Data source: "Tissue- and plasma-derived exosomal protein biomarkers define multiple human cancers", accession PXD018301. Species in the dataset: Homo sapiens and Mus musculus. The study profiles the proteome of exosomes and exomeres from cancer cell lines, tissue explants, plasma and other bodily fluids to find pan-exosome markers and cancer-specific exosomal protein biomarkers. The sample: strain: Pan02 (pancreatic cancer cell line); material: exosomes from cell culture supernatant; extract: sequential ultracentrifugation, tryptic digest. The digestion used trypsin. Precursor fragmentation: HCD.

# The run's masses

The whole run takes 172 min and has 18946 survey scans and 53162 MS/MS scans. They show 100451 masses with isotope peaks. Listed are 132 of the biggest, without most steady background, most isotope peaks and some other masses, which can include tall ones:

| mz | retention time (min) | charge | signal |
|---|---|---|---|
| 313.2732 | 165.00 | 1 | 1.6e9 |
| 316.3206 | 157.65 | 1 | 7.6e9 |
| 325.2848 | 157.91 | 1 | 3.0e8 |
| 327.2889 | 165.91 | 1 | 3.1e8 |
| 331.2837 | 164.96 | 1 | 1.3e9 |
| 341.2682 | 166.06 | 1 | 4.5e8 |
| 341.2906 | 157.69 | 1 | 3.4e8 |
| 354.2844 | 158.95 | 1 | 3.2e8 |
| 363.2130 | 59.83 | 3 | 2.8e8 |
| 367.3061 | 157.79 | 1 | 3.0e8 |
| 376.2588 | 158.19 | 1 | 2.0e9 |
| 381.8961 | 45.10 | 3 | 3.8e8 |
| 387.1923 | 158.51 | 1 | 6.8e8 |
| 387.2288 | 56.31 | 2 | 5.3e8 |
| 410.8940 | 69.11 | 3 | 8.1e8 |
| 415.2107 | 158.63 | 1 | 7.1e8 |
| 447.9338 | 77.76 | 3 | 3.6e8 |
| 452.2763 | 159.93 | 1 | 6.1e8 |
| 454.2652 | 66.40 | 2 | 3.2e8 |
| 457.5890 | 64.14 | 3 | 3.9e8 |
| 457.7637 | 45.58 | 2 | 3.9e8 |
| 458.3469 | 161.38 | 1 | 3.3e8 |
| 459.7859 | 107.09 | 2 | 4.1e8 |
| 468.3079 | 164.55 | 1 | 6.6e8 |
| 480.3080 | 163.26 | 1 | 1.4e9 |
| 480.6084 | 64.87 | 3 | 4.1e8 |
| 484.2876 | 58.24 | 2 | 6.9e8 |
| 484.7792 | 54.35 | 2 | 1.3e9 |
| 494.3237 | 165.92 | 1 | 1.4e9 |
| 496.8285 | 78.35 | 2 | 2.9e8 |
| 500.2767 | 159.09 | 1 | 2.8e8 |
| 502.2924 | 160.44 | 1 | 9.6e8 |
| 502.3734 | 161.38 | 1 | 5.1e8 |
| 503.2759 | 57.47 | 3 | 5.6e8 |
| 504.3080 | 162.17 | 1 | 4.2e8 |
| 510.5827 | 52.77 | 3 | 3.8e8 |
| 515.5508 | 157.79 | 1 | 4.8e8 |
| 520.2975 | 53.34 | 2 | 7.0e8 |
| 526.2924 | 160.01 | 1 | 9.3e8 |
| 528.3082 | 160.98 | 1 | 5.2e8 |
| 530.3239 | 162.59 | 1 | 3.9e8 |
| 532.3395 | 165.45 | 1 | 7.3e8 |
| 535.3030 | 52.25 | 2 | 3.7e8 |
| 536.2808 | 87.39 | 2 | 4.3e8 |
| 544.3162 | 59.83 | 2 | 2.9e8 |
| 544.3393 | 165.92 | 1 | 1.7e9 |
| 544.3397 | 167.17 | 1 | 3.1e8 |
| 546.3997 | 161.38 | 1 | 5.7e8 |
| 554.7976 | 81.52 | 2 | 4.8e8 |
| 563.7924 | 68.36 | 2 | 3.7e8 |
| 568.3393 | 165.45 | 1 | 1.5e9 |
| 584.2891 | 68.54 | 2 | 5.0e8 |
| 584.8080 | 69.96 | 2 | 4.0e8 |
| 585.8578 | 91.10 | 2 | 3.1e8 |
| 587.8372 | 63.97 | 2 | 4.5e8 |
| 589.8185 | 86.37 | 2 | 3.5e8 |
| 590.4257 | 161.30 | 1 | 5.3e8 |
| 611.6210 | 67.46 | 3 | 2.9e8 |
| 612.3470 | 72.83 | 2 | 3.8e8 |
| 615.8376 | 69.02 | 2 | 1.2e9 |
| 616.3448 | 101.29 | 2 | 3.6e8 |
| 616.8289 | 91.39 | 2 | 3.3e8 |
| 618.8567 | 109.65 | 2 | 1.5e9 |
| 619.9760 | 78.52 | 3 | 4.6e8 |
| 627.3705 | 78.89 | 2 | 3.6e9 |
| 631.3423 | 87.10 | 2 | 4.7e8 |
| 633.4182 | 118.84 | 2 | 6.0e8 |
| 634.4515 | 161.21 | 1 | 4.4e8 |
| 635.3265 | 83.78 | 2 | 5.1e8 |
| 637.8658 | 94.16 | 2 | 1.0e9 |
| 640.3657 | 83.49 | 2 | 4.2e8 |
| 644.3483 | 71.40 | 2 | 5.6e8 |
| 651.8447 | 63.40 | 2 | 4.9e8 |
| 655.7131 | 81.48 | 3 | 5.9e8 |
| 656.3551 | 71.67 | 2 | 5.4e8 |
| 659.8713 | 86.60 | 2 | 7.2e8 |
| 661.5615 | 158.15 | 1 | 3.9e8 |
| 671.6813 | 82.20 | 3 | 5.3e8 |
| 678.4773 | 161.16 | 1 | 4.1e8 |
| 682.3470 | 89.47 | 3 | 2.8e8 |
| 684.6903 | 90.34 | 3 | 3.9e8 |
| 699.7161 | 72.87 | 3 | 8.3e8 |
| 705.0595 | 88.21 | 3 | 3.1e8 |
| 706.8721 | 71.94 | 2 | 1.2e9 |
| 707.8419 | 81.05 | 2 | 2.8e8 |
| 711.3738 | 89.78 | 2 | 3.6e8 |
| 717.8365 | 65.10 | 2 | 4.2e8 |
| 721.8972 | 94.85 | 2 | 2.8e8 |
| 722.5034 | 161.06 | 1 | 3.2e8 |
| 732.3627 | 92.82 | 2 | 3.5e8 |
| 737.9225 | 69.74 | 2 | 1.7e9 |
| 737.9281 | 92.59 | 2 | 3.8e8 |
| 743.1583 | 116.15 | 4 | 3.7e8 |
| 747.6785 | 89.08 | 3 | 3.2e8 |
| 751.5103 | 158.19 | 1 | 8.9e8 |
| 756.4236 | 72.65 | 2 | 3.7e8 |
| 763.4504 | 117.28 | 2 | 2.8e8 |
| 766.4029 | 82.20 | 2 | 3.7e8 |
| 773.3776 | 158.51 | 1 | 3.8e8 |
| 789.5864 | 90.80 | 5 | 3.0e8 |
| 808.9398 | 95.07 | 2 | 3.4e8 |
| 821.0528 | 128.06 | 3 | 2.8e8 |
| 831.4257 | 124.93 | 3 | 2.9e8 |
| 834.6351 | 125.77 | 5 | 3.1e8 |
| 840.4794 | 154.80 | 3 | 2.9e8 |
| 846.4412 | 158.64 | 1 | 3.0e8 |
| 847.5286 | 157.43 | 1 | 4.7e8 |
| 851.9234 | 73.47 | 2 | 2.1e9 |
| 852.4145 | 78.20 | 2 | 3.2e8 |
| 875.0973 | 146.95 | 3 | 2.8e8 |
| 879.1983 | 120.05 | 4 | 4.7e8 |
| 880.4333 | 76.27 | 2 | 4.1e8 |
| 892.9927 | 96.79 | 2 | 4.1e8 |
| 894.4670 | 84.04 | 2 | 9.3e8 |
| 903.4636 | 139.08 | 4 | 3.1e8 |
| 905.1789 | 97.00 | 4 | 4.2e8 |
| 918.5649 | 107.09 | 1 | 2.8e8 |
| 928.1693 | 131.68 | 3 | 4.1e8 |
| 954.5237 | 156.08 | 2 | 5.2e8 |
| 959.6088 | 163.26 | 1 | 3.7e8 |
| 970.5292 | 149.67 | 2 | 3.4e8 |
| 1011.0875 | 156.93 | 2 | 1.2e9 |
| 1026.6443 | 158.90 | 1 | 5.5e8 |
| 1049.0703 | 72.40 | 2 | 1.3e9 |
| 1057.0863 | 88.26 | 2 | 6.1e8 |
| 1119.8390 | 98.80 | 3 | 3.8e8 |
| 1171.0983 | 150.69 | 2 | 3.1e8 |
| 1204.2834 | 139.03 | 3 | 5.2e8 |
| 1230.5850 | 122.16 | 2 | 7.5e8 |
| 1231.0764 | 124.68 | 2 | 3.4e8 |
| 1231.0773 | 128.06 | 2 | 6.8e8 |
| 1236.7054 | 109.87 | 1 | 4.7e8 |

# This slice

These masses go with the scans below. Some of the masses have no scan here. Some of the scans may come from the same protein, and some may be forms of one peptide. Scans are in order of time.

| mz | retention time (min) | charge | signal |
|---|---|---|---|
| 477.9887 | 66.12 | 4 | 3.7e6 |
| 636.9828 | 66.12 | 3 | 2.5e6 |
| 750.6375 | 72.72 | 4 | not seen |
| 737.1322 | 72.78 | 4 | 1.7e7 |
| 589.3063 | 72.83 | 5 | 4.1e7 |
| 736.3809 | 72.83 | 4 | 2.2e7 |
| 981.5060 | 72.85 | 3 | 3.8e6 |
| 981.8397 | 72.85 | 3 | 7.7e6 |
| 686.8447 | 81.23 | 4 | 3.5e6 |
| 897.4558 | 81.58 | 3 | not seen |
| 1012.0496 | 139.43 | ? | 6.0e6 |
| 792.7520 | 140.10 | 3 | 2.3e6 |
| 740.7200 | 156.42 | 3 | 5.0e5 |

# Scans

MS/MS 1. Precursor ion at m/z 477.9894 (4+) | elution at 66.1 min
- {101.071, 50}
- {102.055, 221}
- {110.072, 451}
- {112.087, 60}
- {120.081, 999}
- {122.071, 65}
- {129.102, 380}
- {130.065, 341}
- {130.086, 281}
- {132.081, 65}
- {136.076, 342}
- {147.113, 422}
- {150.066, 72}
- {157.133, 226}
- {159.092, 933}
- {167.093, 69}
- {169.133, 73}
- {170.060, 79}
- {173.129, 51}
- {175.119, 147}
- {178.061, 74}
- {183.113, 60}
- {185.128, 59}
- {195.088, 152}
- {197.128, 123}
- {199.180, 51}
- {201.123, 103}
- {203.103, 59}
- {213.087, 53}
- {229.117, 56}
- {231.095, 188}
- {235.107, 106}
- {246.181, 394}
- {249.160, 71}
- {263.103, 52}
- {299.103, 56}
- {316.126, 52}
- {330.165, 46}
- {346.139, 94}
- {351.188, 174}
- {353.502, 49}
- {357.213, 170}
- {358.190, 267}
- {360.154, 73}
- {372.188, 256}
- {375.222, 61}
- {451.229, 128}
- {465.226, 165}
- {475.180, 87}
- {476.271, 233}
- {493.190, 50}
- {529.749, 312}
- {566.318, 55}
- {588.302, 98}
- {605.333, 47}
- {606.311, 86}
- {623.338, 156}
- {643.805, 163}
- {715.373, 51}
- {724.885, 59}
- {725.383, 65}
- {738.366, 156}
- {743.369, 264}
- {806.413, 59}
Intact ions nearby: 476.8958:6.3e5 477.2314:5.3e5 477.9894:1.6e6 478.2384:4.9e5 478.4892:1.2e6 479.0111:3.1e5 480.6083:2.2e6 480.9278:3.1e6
Interpreted peaks:
147.113	y1 +K
246.181	y2 +V
375.222	y3 +E
476.271	y4 +T
623.338	y5 +F
738.366	y6 +D
195.088	b2 +GH
351.188	b3 +R
606.311	b6 +PGT
743.369	b7 +H
372.188	b7^2
465.226	b8^2 +W
529.749	b9^2 +E
353.502	b9^3
643.805	b11^2 +ID
129.102	y1-18
130.086	y1-17
357.213	y3-18
605.333	y5-18
588.302	b6-18
167.093	a2
715.373	a7
201.123	int ID-28
203.103	int TE-28
213.087	int TE-18
229.117	int ID
231.095	int TE
235.107	int DF-28
263.103	int DF
330.165	int TEV
493.190	int DFTE
102.055	imm E
110.072	imm H
112.087	imm R-17
120.081	imm F
159.092	imm W
Top hit: GHRPGTHWEIDFTEVK
Reliability: 0.99
Could also be: none

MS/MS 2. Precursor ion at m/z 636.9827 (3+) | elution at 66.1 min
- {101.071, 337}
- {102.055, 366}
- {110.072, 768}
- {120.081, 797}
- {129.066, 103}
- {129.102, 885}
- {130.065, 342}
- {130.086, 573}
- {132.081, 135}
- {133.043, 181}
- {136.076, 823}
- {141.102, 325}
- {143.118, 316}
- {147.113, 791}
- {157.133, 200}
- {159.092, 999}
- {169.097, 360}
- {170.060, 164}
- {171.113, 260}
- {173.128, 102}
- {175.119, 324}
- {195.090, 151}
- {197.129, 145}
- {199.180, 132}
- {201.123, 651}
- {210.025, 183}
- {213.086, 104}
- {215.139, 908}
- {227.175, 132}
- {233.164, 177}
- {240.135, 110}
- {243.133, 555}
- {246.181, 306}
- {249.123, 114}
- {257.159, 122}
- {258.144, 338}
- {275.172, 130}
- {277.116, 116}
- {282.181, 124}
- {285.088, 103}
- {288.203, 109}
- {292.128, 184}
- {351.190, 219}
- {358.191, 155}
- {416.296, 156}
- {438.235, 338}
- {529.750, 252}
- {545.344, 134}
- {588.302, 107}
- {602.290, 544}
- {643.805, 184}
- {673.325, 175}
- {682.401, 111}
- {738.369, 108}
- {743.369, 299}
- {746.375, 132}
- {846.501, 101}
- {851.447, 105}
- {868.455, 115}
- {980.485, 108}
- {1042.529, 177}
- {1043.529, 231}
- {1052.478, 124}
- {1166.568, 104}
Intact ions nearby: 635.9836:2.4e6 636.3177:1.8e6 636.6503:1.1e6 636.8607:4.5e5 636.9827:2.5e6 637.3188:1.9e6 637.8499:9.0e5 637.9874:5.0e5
Same neutral mass as scan 1, at another charge and at about the same time. Shared peaks include scan 1's b2, b3, b7, b9^2, b11^2, y1, y2 and y6.
Interpreted peaks:
147.113	y1 +K
246.181	y2 +V
738.369	y6
851.447	y7 +I
980.485	y8 +E
1166.568	y9 +W
195.090	b2 +GH
351.190	b3 +R
743.369	b7
529.750	b9^2 +WE
643.805	b11^2 +ID
129.102	y1-18
130.086	y1-17
358.191	y3-17
588.302	b6-18
102.055	imm E
110.072	imm H
120.081	imm F
159.092	imm W
Top hit: GHRPGTHWEIDFTEVK
Reliability: 0.99
Could also be: none

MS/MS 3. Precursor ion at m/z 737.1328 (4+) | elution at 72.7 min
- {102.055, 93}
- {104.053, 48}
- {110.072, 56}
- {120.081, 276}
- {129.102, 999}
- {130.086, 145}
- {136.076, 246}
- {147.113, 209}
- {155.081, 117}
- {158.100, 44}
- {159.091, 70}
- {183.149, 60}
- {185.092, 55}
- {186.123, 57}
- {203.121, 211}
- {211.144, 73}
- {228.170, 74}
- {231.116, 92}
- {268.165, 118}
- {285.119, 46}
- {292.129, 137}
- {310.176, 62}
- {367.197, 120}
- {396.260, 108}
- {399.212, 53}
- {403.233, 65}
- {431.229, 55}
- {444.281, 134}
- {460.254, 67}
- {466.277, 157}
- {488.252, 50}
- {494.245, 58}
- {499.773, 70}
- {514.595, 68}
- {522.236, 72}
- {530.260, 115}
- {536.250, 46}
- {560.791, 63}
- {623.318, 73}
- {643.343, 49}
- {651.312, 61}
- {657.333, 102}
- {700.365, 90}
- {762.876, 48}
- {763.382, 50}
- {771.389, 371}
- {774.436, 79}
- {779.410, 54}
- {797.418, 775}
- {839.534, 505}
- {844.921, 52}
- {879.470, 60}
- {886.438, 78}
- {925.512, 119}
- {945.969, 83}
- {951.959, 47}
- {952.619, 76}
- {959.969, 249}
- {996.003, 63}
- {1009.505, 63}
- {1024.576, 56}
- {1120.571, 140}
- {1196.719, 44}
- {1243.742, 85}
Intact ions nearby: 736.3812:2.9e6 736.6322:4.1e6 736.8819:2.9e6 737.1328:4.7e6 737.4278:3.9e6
Interpreted peaks:
147.113	y1 +K
310.176	y2 +Y
367.197	y3 +G
530.260	y4 +Y
643.343	y5 +L
700.365	y6 +G
797.418	y7 +P
399.212	y7^2
925.512	y8 +K
1024.576	y9 +V
499.773	b9^2
657.333	b11^2 +WE
771.389	b13^2 +ID
514.595	b13^3
844.921	b14^2 +F
959.969	b16^2 +TE
1009.505	b17^2 +V
129.102	y1-18
130.086	y1-17
120.081	b2-17^2
762.876	b13-17^2
886.438	b15-18^2
155.081	int PG
228.170	int VK
268.165	int PGL
396.260	int KPGL
431.229	int PGLY
488.252	int PGLYG
651.312	int PGLYGY
102.055	imm E
110.072	imm H
136.076	imm Y
159.091	imm W
763.382	b13-17^2+i
Top hit: VRGHRPGTHWEIDFTEVKPGLYGYK via the M+3 peak
Reliability: 0.99
Could also be: none

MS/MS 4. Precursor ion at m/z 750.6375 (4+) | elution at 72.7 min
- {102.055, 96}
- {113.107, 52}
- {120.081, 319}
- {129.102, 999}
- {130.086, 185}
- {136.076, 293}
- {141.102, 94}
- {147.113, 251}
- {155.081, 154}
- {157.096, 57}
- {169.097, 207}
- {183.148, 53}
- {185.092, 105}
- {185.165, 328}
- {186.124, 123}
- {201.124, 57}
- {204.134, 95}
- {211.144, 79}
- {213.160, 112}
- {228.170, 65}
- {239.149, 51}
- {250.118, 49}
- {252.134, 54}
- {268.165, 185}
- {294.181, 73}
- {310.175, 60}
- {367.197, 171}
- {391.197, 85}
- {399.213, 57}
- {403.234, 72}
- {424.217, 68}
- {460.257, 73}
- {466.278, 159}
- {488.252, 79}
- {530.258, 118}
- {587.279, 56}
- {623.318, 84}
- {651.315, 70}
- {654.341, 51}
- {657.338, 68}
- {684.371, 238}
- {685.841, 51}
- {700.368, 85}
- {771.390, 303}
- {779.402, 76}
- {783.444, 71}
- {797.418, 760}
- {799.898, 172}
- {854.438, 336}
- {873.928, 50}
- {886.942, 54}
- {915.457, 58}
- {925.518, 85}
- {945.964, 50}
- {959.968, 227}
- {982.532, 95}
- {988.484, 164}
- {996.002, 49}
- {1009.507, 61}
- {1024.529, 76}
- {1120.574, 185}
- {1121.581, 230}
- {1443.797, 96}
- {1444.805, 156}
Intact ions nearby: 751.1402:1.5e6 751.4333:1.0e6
Interpreted peaks:
147.113	y1 +K
310.175	y2 +Y
367.197	y3 +G
530.258	y4 +Y
700.368	y6 +GL
797.418	y7 +P
399.213	y7^2
982.532	y8 +K(+57.02)
915.457	y23^3
657.338	b11^2
771.390	b13^2 +ID
959.968	b16^2 +FTE
1009.507	b17^2 +V
129.102	y1-18
130.086	y1-17
239.149	b2-17
120.081	b2-17^2
886.942	b15-17^2
268.165	int PGL
391.197	int GLYG
488.252	int PGLYG
651.315	int PGLYGY
102.055	imm E
136.076	imm Y
Top hit: VRGHRPGTHWEIDFTEVK(+57.02)PGLYGYK
Reliability: 0.45
Could also be: VRGH(+57.02)RPGTHWEIDFTEVKPGLYGYK - 0.10; VRGHRPGTH(+57.02)WEIDFTEVKPGLYGYK - 0.10

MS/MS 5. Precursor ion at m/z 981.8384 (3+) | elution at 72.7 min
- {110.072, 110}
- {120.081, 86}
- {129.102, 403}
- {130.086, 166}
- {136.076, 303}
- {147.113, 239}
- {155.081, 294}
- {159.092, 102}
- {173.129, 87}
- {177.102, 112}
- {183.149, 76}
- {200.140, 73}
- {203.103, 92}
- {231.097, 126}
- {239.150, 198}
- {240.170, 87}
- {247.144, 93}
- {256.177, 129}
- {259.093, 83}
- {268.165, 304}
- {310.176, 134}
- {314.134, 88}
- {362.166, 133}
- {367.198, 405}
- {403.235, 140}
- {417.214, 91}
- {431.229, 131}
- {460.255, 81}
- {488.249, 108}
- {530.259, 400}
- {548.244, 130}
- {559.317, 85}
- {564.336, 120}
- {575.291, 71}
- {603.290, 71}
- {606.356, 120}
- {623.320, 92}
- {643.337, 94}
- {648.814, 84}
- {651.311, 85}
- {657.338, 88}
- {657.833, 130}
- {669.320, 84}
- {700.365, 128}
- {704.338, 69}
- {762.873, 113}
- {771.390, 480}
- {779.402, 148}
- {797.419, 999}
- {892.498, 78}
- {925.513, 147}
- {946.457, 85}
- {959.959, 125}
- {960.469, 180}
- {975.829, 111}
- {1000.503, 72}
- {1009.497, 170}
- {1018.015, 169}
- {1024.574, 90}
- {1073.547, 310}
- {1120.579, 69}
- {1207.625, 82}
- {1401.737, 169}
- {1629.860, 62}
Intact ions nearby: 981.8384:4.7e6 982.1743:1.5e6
Interpreted peaks:
147.113	y1 +K
310.176	y2 +Y
367.198	y3 +G
530.259	y4 +Y
643.337	y5 +L
700.365	y6 +G
797.419	y7 +P
925.513	y8 +K
1024.574	y9 +V
1401.737	y12 +FTE
1629.860	y14 +ID
256.177	b2 +VR
606.356	b5 +GHR
657.338	b11^2
771.390	b13^2 +ID
959.959	b16^2 +FTE
1009.497	b17^2 +V
1073.547	b18^2 +K
129.102	y1-18
130.086	y1-17
239.150	b2-17
120.081	b2-17^2
648.814	b11-17^2
762.873	b13-17^2
1000.503	b17-18^2
975.829	precursor-17^3
155.081	int PG
203.103	int TE-28
231.097	int TE
268.165	int PGL
431.229	int PGLY
488.249	int PGLYG
651.311	int PGLYGY
110.072	imm H
136.076	imm Y
159.092	imm W
960.469	b16^2+i
Top hit: VRGHRPGTHWEIDFTEVKPGLYGYK via the M+1 peak
Reliability: 0.99
Could also be: none

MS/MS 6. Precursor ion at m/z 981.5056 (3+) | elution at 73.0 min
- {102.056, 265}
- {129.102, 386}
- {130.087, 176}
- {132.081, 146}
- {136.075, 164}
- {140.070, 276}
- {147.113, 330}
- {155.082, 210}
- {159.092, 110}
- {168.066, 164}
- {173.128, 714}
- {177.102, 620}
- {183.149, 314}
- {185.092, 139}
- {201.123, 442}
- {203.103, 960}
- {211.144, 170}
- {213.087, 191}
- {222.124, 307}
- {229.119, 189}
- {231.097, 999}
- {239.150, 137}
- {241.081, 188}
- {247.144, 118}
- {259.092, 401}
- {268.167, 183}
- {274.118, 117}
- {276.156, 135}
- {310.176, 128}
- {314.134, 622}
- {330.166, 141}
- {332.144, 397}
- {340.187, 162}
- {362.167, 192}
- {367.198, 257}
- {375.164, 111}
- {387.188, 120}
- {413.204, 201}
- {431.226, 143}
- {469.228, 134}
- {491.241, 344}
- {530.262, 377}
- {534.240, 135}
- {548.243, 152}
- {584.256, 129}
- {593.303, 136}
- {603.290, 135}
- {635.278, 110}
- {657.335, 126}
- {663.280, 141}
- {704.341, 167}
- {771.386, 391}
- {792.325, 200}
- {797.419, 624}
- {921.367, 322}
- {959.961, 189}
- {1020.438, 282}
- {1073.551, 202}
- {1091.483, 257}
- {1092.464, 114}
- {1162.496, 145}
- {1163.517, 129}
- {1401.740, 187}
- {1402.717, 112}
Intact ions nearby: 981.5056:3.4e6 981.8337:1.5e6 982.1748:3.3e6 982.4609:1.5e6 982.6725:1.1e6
Interpreted peaks:
147.113	y1 +K
310.176	y2 +Y
367.198	y3 +G
530.262	y4 +Y
797.419	y7 +PGL
1401.740	y12
657.335	b11^2
771.386	b13^2 +ID
959.961	b16^2 +FTE
1073.551	b18^2 +VK
129.102	y1-18
130.087	y1-17
239.150	b2-17
268.167	int PGL
330.166	int TEV
431.226	int PGLY
102.056	imm E
136.075	imm Y
159.092	imm W
Top hit: VRGHRPGTHWEIDFTEVKPGLYGYK
Reliability: 0.90
Could also be: none

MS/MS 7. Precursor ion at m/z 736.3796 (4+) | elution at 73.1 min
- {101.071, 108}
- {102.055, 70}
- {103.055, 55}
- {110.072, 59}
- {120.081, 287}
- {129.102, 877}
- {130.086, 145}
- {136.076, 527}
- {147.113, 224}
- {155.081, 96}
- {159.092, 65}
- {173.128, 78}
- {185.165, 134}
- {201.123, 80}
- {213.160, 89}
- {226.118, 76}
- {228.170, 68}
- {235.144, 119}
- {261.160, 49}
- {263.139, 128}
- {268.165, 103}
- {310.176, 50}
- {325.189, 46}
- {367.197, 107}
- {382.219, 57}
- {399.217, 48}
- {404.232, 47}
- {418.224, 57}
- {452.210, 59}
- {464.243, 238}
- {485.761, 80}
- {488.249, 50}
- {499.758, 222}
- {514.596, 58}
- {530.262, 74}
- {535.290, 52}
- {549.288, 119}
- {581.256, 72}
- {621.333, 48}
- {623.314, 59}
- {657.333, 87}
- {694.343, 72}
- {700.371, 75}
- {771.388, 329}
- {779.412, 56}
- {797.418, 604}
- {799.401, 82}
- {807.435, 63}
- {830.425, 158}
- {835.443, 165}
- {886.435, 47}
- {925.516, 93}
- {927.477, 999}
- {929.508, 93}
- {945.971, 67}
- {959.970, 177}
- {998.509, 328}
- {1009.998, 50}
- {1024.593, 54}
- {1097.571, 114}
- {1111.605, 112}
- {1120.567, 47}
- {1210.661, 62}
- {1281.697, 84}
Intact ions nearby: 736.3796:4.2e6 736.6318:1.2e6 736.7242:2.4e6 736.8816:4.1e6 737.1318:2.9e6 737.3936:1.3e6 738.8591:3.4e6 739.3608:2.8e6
The same neutral mass as scan 6, at another charge and at about the same time. The peaks in common include that scan's b11^2, b13^2, b16^2, y1, y2, y3, y4 and y7.
Interpreted peaks:
147.113	y1 +K
310.176	y2 +Y
367.197	y3 +G
530.262	y4 +Y
700.371	y6 +GL
797.418	y7 +P
399.217	y7^2
925.516	y8 +K
1024.593	y9 +V
1120.567	y19^2
235.144	b6^3
657.333	b11^2
771.388	b13^2 +ID
514.596	b13^3
959.970	b16^2 +FTE
129.102	y1-18
130.086	y1-17
120.081	b2-17^2
886.435	b15-18^2
268.165	int PGL
488.249	int PGLYG
102.055	imm E
110.072	imm H
136.076	imm Y
159.092	imm W
Top hit: VRGHRPGTHWEIDFTEVKPGLYGYK
Reliability: 0.90
Could also be: none

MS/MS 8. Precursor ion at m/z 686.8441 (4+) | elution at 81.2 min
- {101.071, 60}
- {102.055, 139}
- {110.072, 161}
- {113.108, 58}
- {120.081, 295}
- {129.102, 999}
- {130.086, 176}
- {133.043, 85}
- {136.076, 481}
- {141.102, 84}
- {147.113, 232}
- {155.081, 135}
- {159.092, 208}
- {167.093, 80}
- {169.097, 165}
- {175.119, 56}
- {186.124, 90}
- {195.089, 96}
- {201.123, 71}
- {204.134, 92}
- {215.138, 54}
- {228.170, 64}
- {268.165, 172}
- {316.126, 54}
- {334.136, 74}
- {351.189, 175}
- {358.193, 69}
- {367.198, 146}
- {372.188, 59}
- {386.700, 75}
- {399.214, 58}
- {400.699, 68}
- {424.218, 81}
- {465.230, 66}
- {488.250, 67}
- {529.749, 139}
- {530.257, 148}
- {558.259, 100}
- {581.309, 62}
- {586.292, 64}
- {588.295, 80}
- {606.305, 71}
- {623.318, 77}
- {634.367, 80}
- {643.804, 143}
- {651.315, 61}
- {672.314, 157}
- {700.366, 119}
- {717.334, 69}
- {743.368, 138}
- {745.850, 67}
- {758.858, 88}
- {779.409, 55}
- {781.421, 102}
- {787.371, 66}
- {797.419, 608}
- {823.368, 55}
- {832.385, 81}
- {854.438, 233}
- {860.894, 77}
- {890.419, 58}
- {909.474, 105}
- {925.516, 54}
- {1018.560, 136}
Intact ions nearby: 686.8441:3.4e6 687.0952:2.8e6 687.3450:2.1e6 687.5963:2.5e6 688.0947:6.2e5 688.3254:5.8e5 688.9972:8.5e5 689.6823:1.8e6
Interpreted peaks: nothing assigned
Top hit: unknown

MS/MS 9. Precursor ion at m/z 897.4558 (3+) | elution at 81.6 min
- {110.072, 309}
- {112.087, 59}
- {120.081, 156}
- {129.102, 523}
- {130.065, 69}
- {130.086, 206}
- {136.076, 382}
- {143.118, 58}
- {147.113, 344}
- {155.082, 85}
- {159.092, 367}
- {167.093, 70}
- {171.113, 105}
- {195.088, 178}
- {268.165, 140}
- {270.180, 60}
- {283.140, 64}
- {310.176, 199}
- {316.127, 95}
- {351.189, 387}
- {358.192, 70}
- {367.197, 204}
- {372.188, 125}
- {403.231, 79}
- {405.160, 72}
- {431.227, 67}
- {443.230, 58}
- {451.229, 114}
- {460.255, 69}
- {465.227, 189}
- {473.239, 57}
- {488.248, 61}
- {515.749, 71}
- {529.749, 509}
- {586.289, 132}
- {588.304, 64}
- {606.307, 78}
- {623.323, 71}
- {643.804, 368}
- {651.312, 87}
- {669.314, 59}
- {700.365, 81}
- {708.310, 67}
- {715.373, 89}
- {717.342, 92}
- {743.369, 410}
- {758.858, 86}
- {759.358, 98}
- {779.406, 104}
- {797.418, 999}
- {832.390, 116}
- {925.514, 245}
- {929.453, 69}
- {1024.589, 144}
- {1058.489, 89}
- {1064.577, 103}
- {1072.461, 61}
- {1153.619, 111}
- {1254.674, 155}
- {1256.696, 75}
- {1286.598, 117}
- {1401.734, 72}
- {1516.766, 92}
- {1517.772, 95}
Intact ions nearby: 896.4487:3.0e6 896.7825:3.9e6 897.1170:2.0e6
Interpreted peaks:
147.113	y1 +K
310.176	y2 +Y
367.197	y3 +G
700.365	y6 +GLY
797.418	y7 +P
925.514	y8 +K
1024.589	y9 +V
1153.619	y10 +E
1254.674	y11 +T
1401.734	y12 +F
1516.766	y13 +D
195.088	b2 +GH
351.189	b3 +R
606.307	b6 +PGT
743.369	b7 +H
372.188	b7^2
929.453	b8 +W
465.227	b8^2
1058.489	b9 +E
529.749	b9^2
586.289	b10^2 +I
1286.598	b11 +D
643.804	b11^2
717.342	b12^2 +F
832.390	b14^2 +TE
129.102	y1-18
130.086	y1-17
588.304	b6-18
758.858	b13-18^2
759.358	b13-17^2
167.093	a2
715.373	a7
143.118	int GL-28
155.082	int PG
171.113	int GL
268.165	int PGL
316.127	int WE
431.227	int PGLY
488.248	int PGLYG
651.312	int PGLYGY
708.310	int PGTHWE
110.072	imm H
112.087	imm R-17
120.081	imm F
136.076	imm Y
159.092	imm W
1517.772	y13+i
Top hit: GHRPGTHWEIDFTEVKPGLYGYK via the M+3 peak
Reliability: 0.99
Could also be: none

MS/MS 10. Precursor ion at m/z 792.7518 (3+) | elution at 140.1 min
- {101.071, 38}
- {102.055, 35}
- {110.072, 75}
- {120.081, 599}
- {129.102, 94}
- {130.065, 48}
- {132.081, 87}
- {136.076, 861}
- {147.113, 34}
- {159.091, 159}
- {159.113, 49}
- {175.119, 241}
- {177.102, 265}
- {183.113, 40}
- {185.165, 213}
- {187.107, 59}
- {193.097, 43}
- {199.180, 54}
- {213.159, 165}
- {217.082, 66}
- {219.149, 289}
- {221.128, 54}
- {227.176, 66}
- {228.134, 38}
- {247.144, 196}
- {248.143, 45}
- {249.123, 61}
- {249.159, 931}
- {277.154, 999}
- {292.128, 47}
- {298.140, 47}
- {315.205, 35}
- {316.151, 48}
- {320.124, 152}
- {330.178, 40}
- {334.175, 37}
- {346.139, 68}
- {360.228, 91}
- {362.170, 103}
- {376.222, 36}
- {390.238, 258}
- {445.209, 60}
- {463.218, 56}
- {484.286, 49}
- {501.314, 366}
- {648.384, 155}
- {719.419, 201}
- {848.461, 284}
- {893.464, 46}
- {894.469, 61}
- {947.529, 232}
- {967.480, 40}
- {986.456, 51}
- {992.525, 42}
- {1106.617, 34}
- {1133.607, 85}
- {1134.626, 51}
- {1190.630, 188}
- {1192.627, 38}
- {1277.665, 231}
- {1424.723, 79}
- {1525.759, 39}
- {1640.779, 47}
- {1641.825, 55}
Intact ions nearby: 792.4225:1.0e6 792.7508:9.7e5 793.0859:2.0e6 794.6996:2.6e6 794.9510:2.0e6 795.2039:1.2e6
Interpreted peaks:
175.119	y1 +R
501.314	y4 +PTK
648.384	y5 +F
719.419	y6 +A
848.461	y7 +E
947.529	y8 +V
1133.607	y9 +W
1190.630	y10 +G
1277.665	y11 +S
1424.723	y12 +F
277.154	b2 +YL
390.238	b3 +L
484.286	y4-17
249.159	a2
185.165	int LV-28
199.180	int LL-28
213.159	int LV
217.082	int DT
219.149	int VF-28
221.128	int TF-28
227.176	int LL
247.144	int VF
249.123	int TF
292.128	int FSG
298.140	int VDT-18
316.151	int VDT
360.228	int LVF
362.170	int FVD
445.209	int EAFP
463.218	int FVDT
102.055	imm E
120.081	imm F
136.076	imm Y
159.091	imm W
Top hit: YLLVFVDTFSGWVEAFPTKR via the M+1 peak
Reliability: 0.99
Could also be: none

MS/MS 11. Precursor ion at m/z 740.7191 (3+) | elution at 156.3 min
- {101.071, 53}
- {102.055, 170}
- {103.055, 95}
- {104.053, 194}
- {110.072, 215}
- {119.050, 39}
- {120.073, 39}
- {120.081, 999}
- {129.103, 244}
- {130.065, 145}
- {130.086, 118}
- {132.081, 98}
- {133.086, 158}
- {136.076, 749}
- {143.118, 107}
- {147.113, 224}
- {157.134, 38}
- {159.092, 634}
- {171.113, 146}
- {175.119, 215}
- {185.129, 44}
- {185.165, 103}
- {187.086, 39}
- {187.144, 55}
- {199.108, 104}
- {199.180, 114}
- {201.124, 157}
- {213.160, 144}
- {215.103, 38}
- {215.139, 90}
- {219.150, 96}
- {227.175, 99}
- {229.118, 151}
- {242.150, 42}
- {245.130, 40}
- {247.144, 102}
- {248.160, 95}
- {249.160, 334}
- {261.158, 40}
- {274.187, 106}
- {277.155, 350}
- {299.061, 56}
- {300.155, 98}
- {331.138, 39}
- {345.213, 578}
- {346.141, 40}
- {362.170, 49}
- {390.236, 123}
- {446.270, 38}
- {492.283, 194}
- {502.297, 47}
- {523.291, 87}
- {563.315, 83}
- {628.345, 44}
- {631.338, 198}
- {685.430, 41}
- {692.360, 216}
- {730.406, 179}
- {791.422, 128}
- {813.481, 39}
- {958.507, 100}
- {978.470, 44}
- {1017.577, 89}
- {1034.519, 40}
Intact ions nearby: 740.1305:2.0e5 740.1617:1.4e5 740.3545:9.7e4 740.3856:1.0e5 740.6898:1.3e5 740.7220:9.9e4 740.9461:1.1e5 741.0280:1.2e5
Interpreted peaks:
147.113	y1 +K
248.160	y2 +T
345.213	y3 +P
492.283	y4 +F
563.315	y5 +A
692.360	y6 +E
791.422	y7 +V
1034.519	y9 +GW
277.155	b2 +YL
390.236	b3 +L
129.103	y1-18
130.086	y1-17
249.160	a2
171.113	int PT-28
185.165	int LV-28
199.108	int PT
199.180	int LL-28
201.124	int VE-28
213.160	int LV
215.103	int VD
219.150	int VF-28
227.175	int LL
229.118	int VE
245.130	int FP
247.144	int VF
300.155	int VEA
331.138	int SGW
362.170	int FVD
102.055	imm E
120.081	imm F
136.076	imm Y
159.092	imm W
Top hit: YLLVFVDTFSGWVEAFPTK via the M+1 peak
Reliability: 0.99
Could also be: none

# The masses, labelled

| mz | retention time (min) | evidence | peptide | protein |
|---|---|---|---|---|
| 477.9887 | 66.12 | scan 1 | GHRPGTHWEIDFTEVK | Gag-Pol polyprotein (A0A240FAT1) |
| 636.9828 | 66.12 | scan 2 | GHRPGTHWEIDFTEVK | Gag-Pol polyprotein (A0A240FAT1) |
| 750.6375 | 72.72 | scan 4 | VRGHRPGTHWEIDFTEVK(+57.02)PGLYGYK (only a guess) | Gag-Pol polyprotein (A0A240FAT1), if the peptide is right |
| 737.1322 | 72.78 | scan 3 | VRGHRPGTHWEIDFTEVKPGLYGYK via the M+3 peak | Gag-Pol polyprotein (A0A240FAT1) |
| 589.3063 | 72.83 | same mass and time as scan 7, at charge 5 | VRGHRPGTHWEIDFTEVKPGLYGYK | Gag-Pol polyprotein (A0A240FAT1) |
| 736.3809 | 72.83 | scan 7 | VRGHRPGTHWEIDFTEVKPGLYGYK | Gag-Pol polyprotein (A0A240FAT1) |
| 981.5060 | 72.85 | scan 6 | VRGHRPGTHWEIDFTEVKPGLYGYK | Gag-Pol polyprotein (A0A240FAT1) |
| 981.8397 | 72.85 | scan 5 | VRGHRPGTHWEIDFTEVKPGLYGYK via the M+1 peak | Gag-Pol polyprotein (A0A240FAT1) |
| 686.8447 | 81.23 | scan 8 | not assigned | - |
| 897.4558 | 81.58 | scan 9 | GHRPGTHWEIDFTEVKPGLYGYK via the M+3 peak | Gag-Pol polyprotein (A0A240FAT1) |
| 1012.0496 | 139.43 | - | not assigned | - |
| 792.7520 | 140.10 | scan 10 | YLLVFVDTFSGWVEAFPTKR via the M+1 peak | Gag-Pol polyprotein (A0A240FAT1) |
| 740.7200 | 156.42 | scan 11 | YLLVFVDTFSGWVEAFPTK via the M+1 peak | Gag-Pol polyprotein (A0A240FAT1) |

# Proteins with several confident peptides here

- Scans 1, 2, 3, 5, 6, 7, 9, 10 and 11: 5 peptides of Gag-Pol polyprotein (A0A240FAT1). These scans cover residues 1442-1486 of its 1734 residues. Scan 4 may belong here too.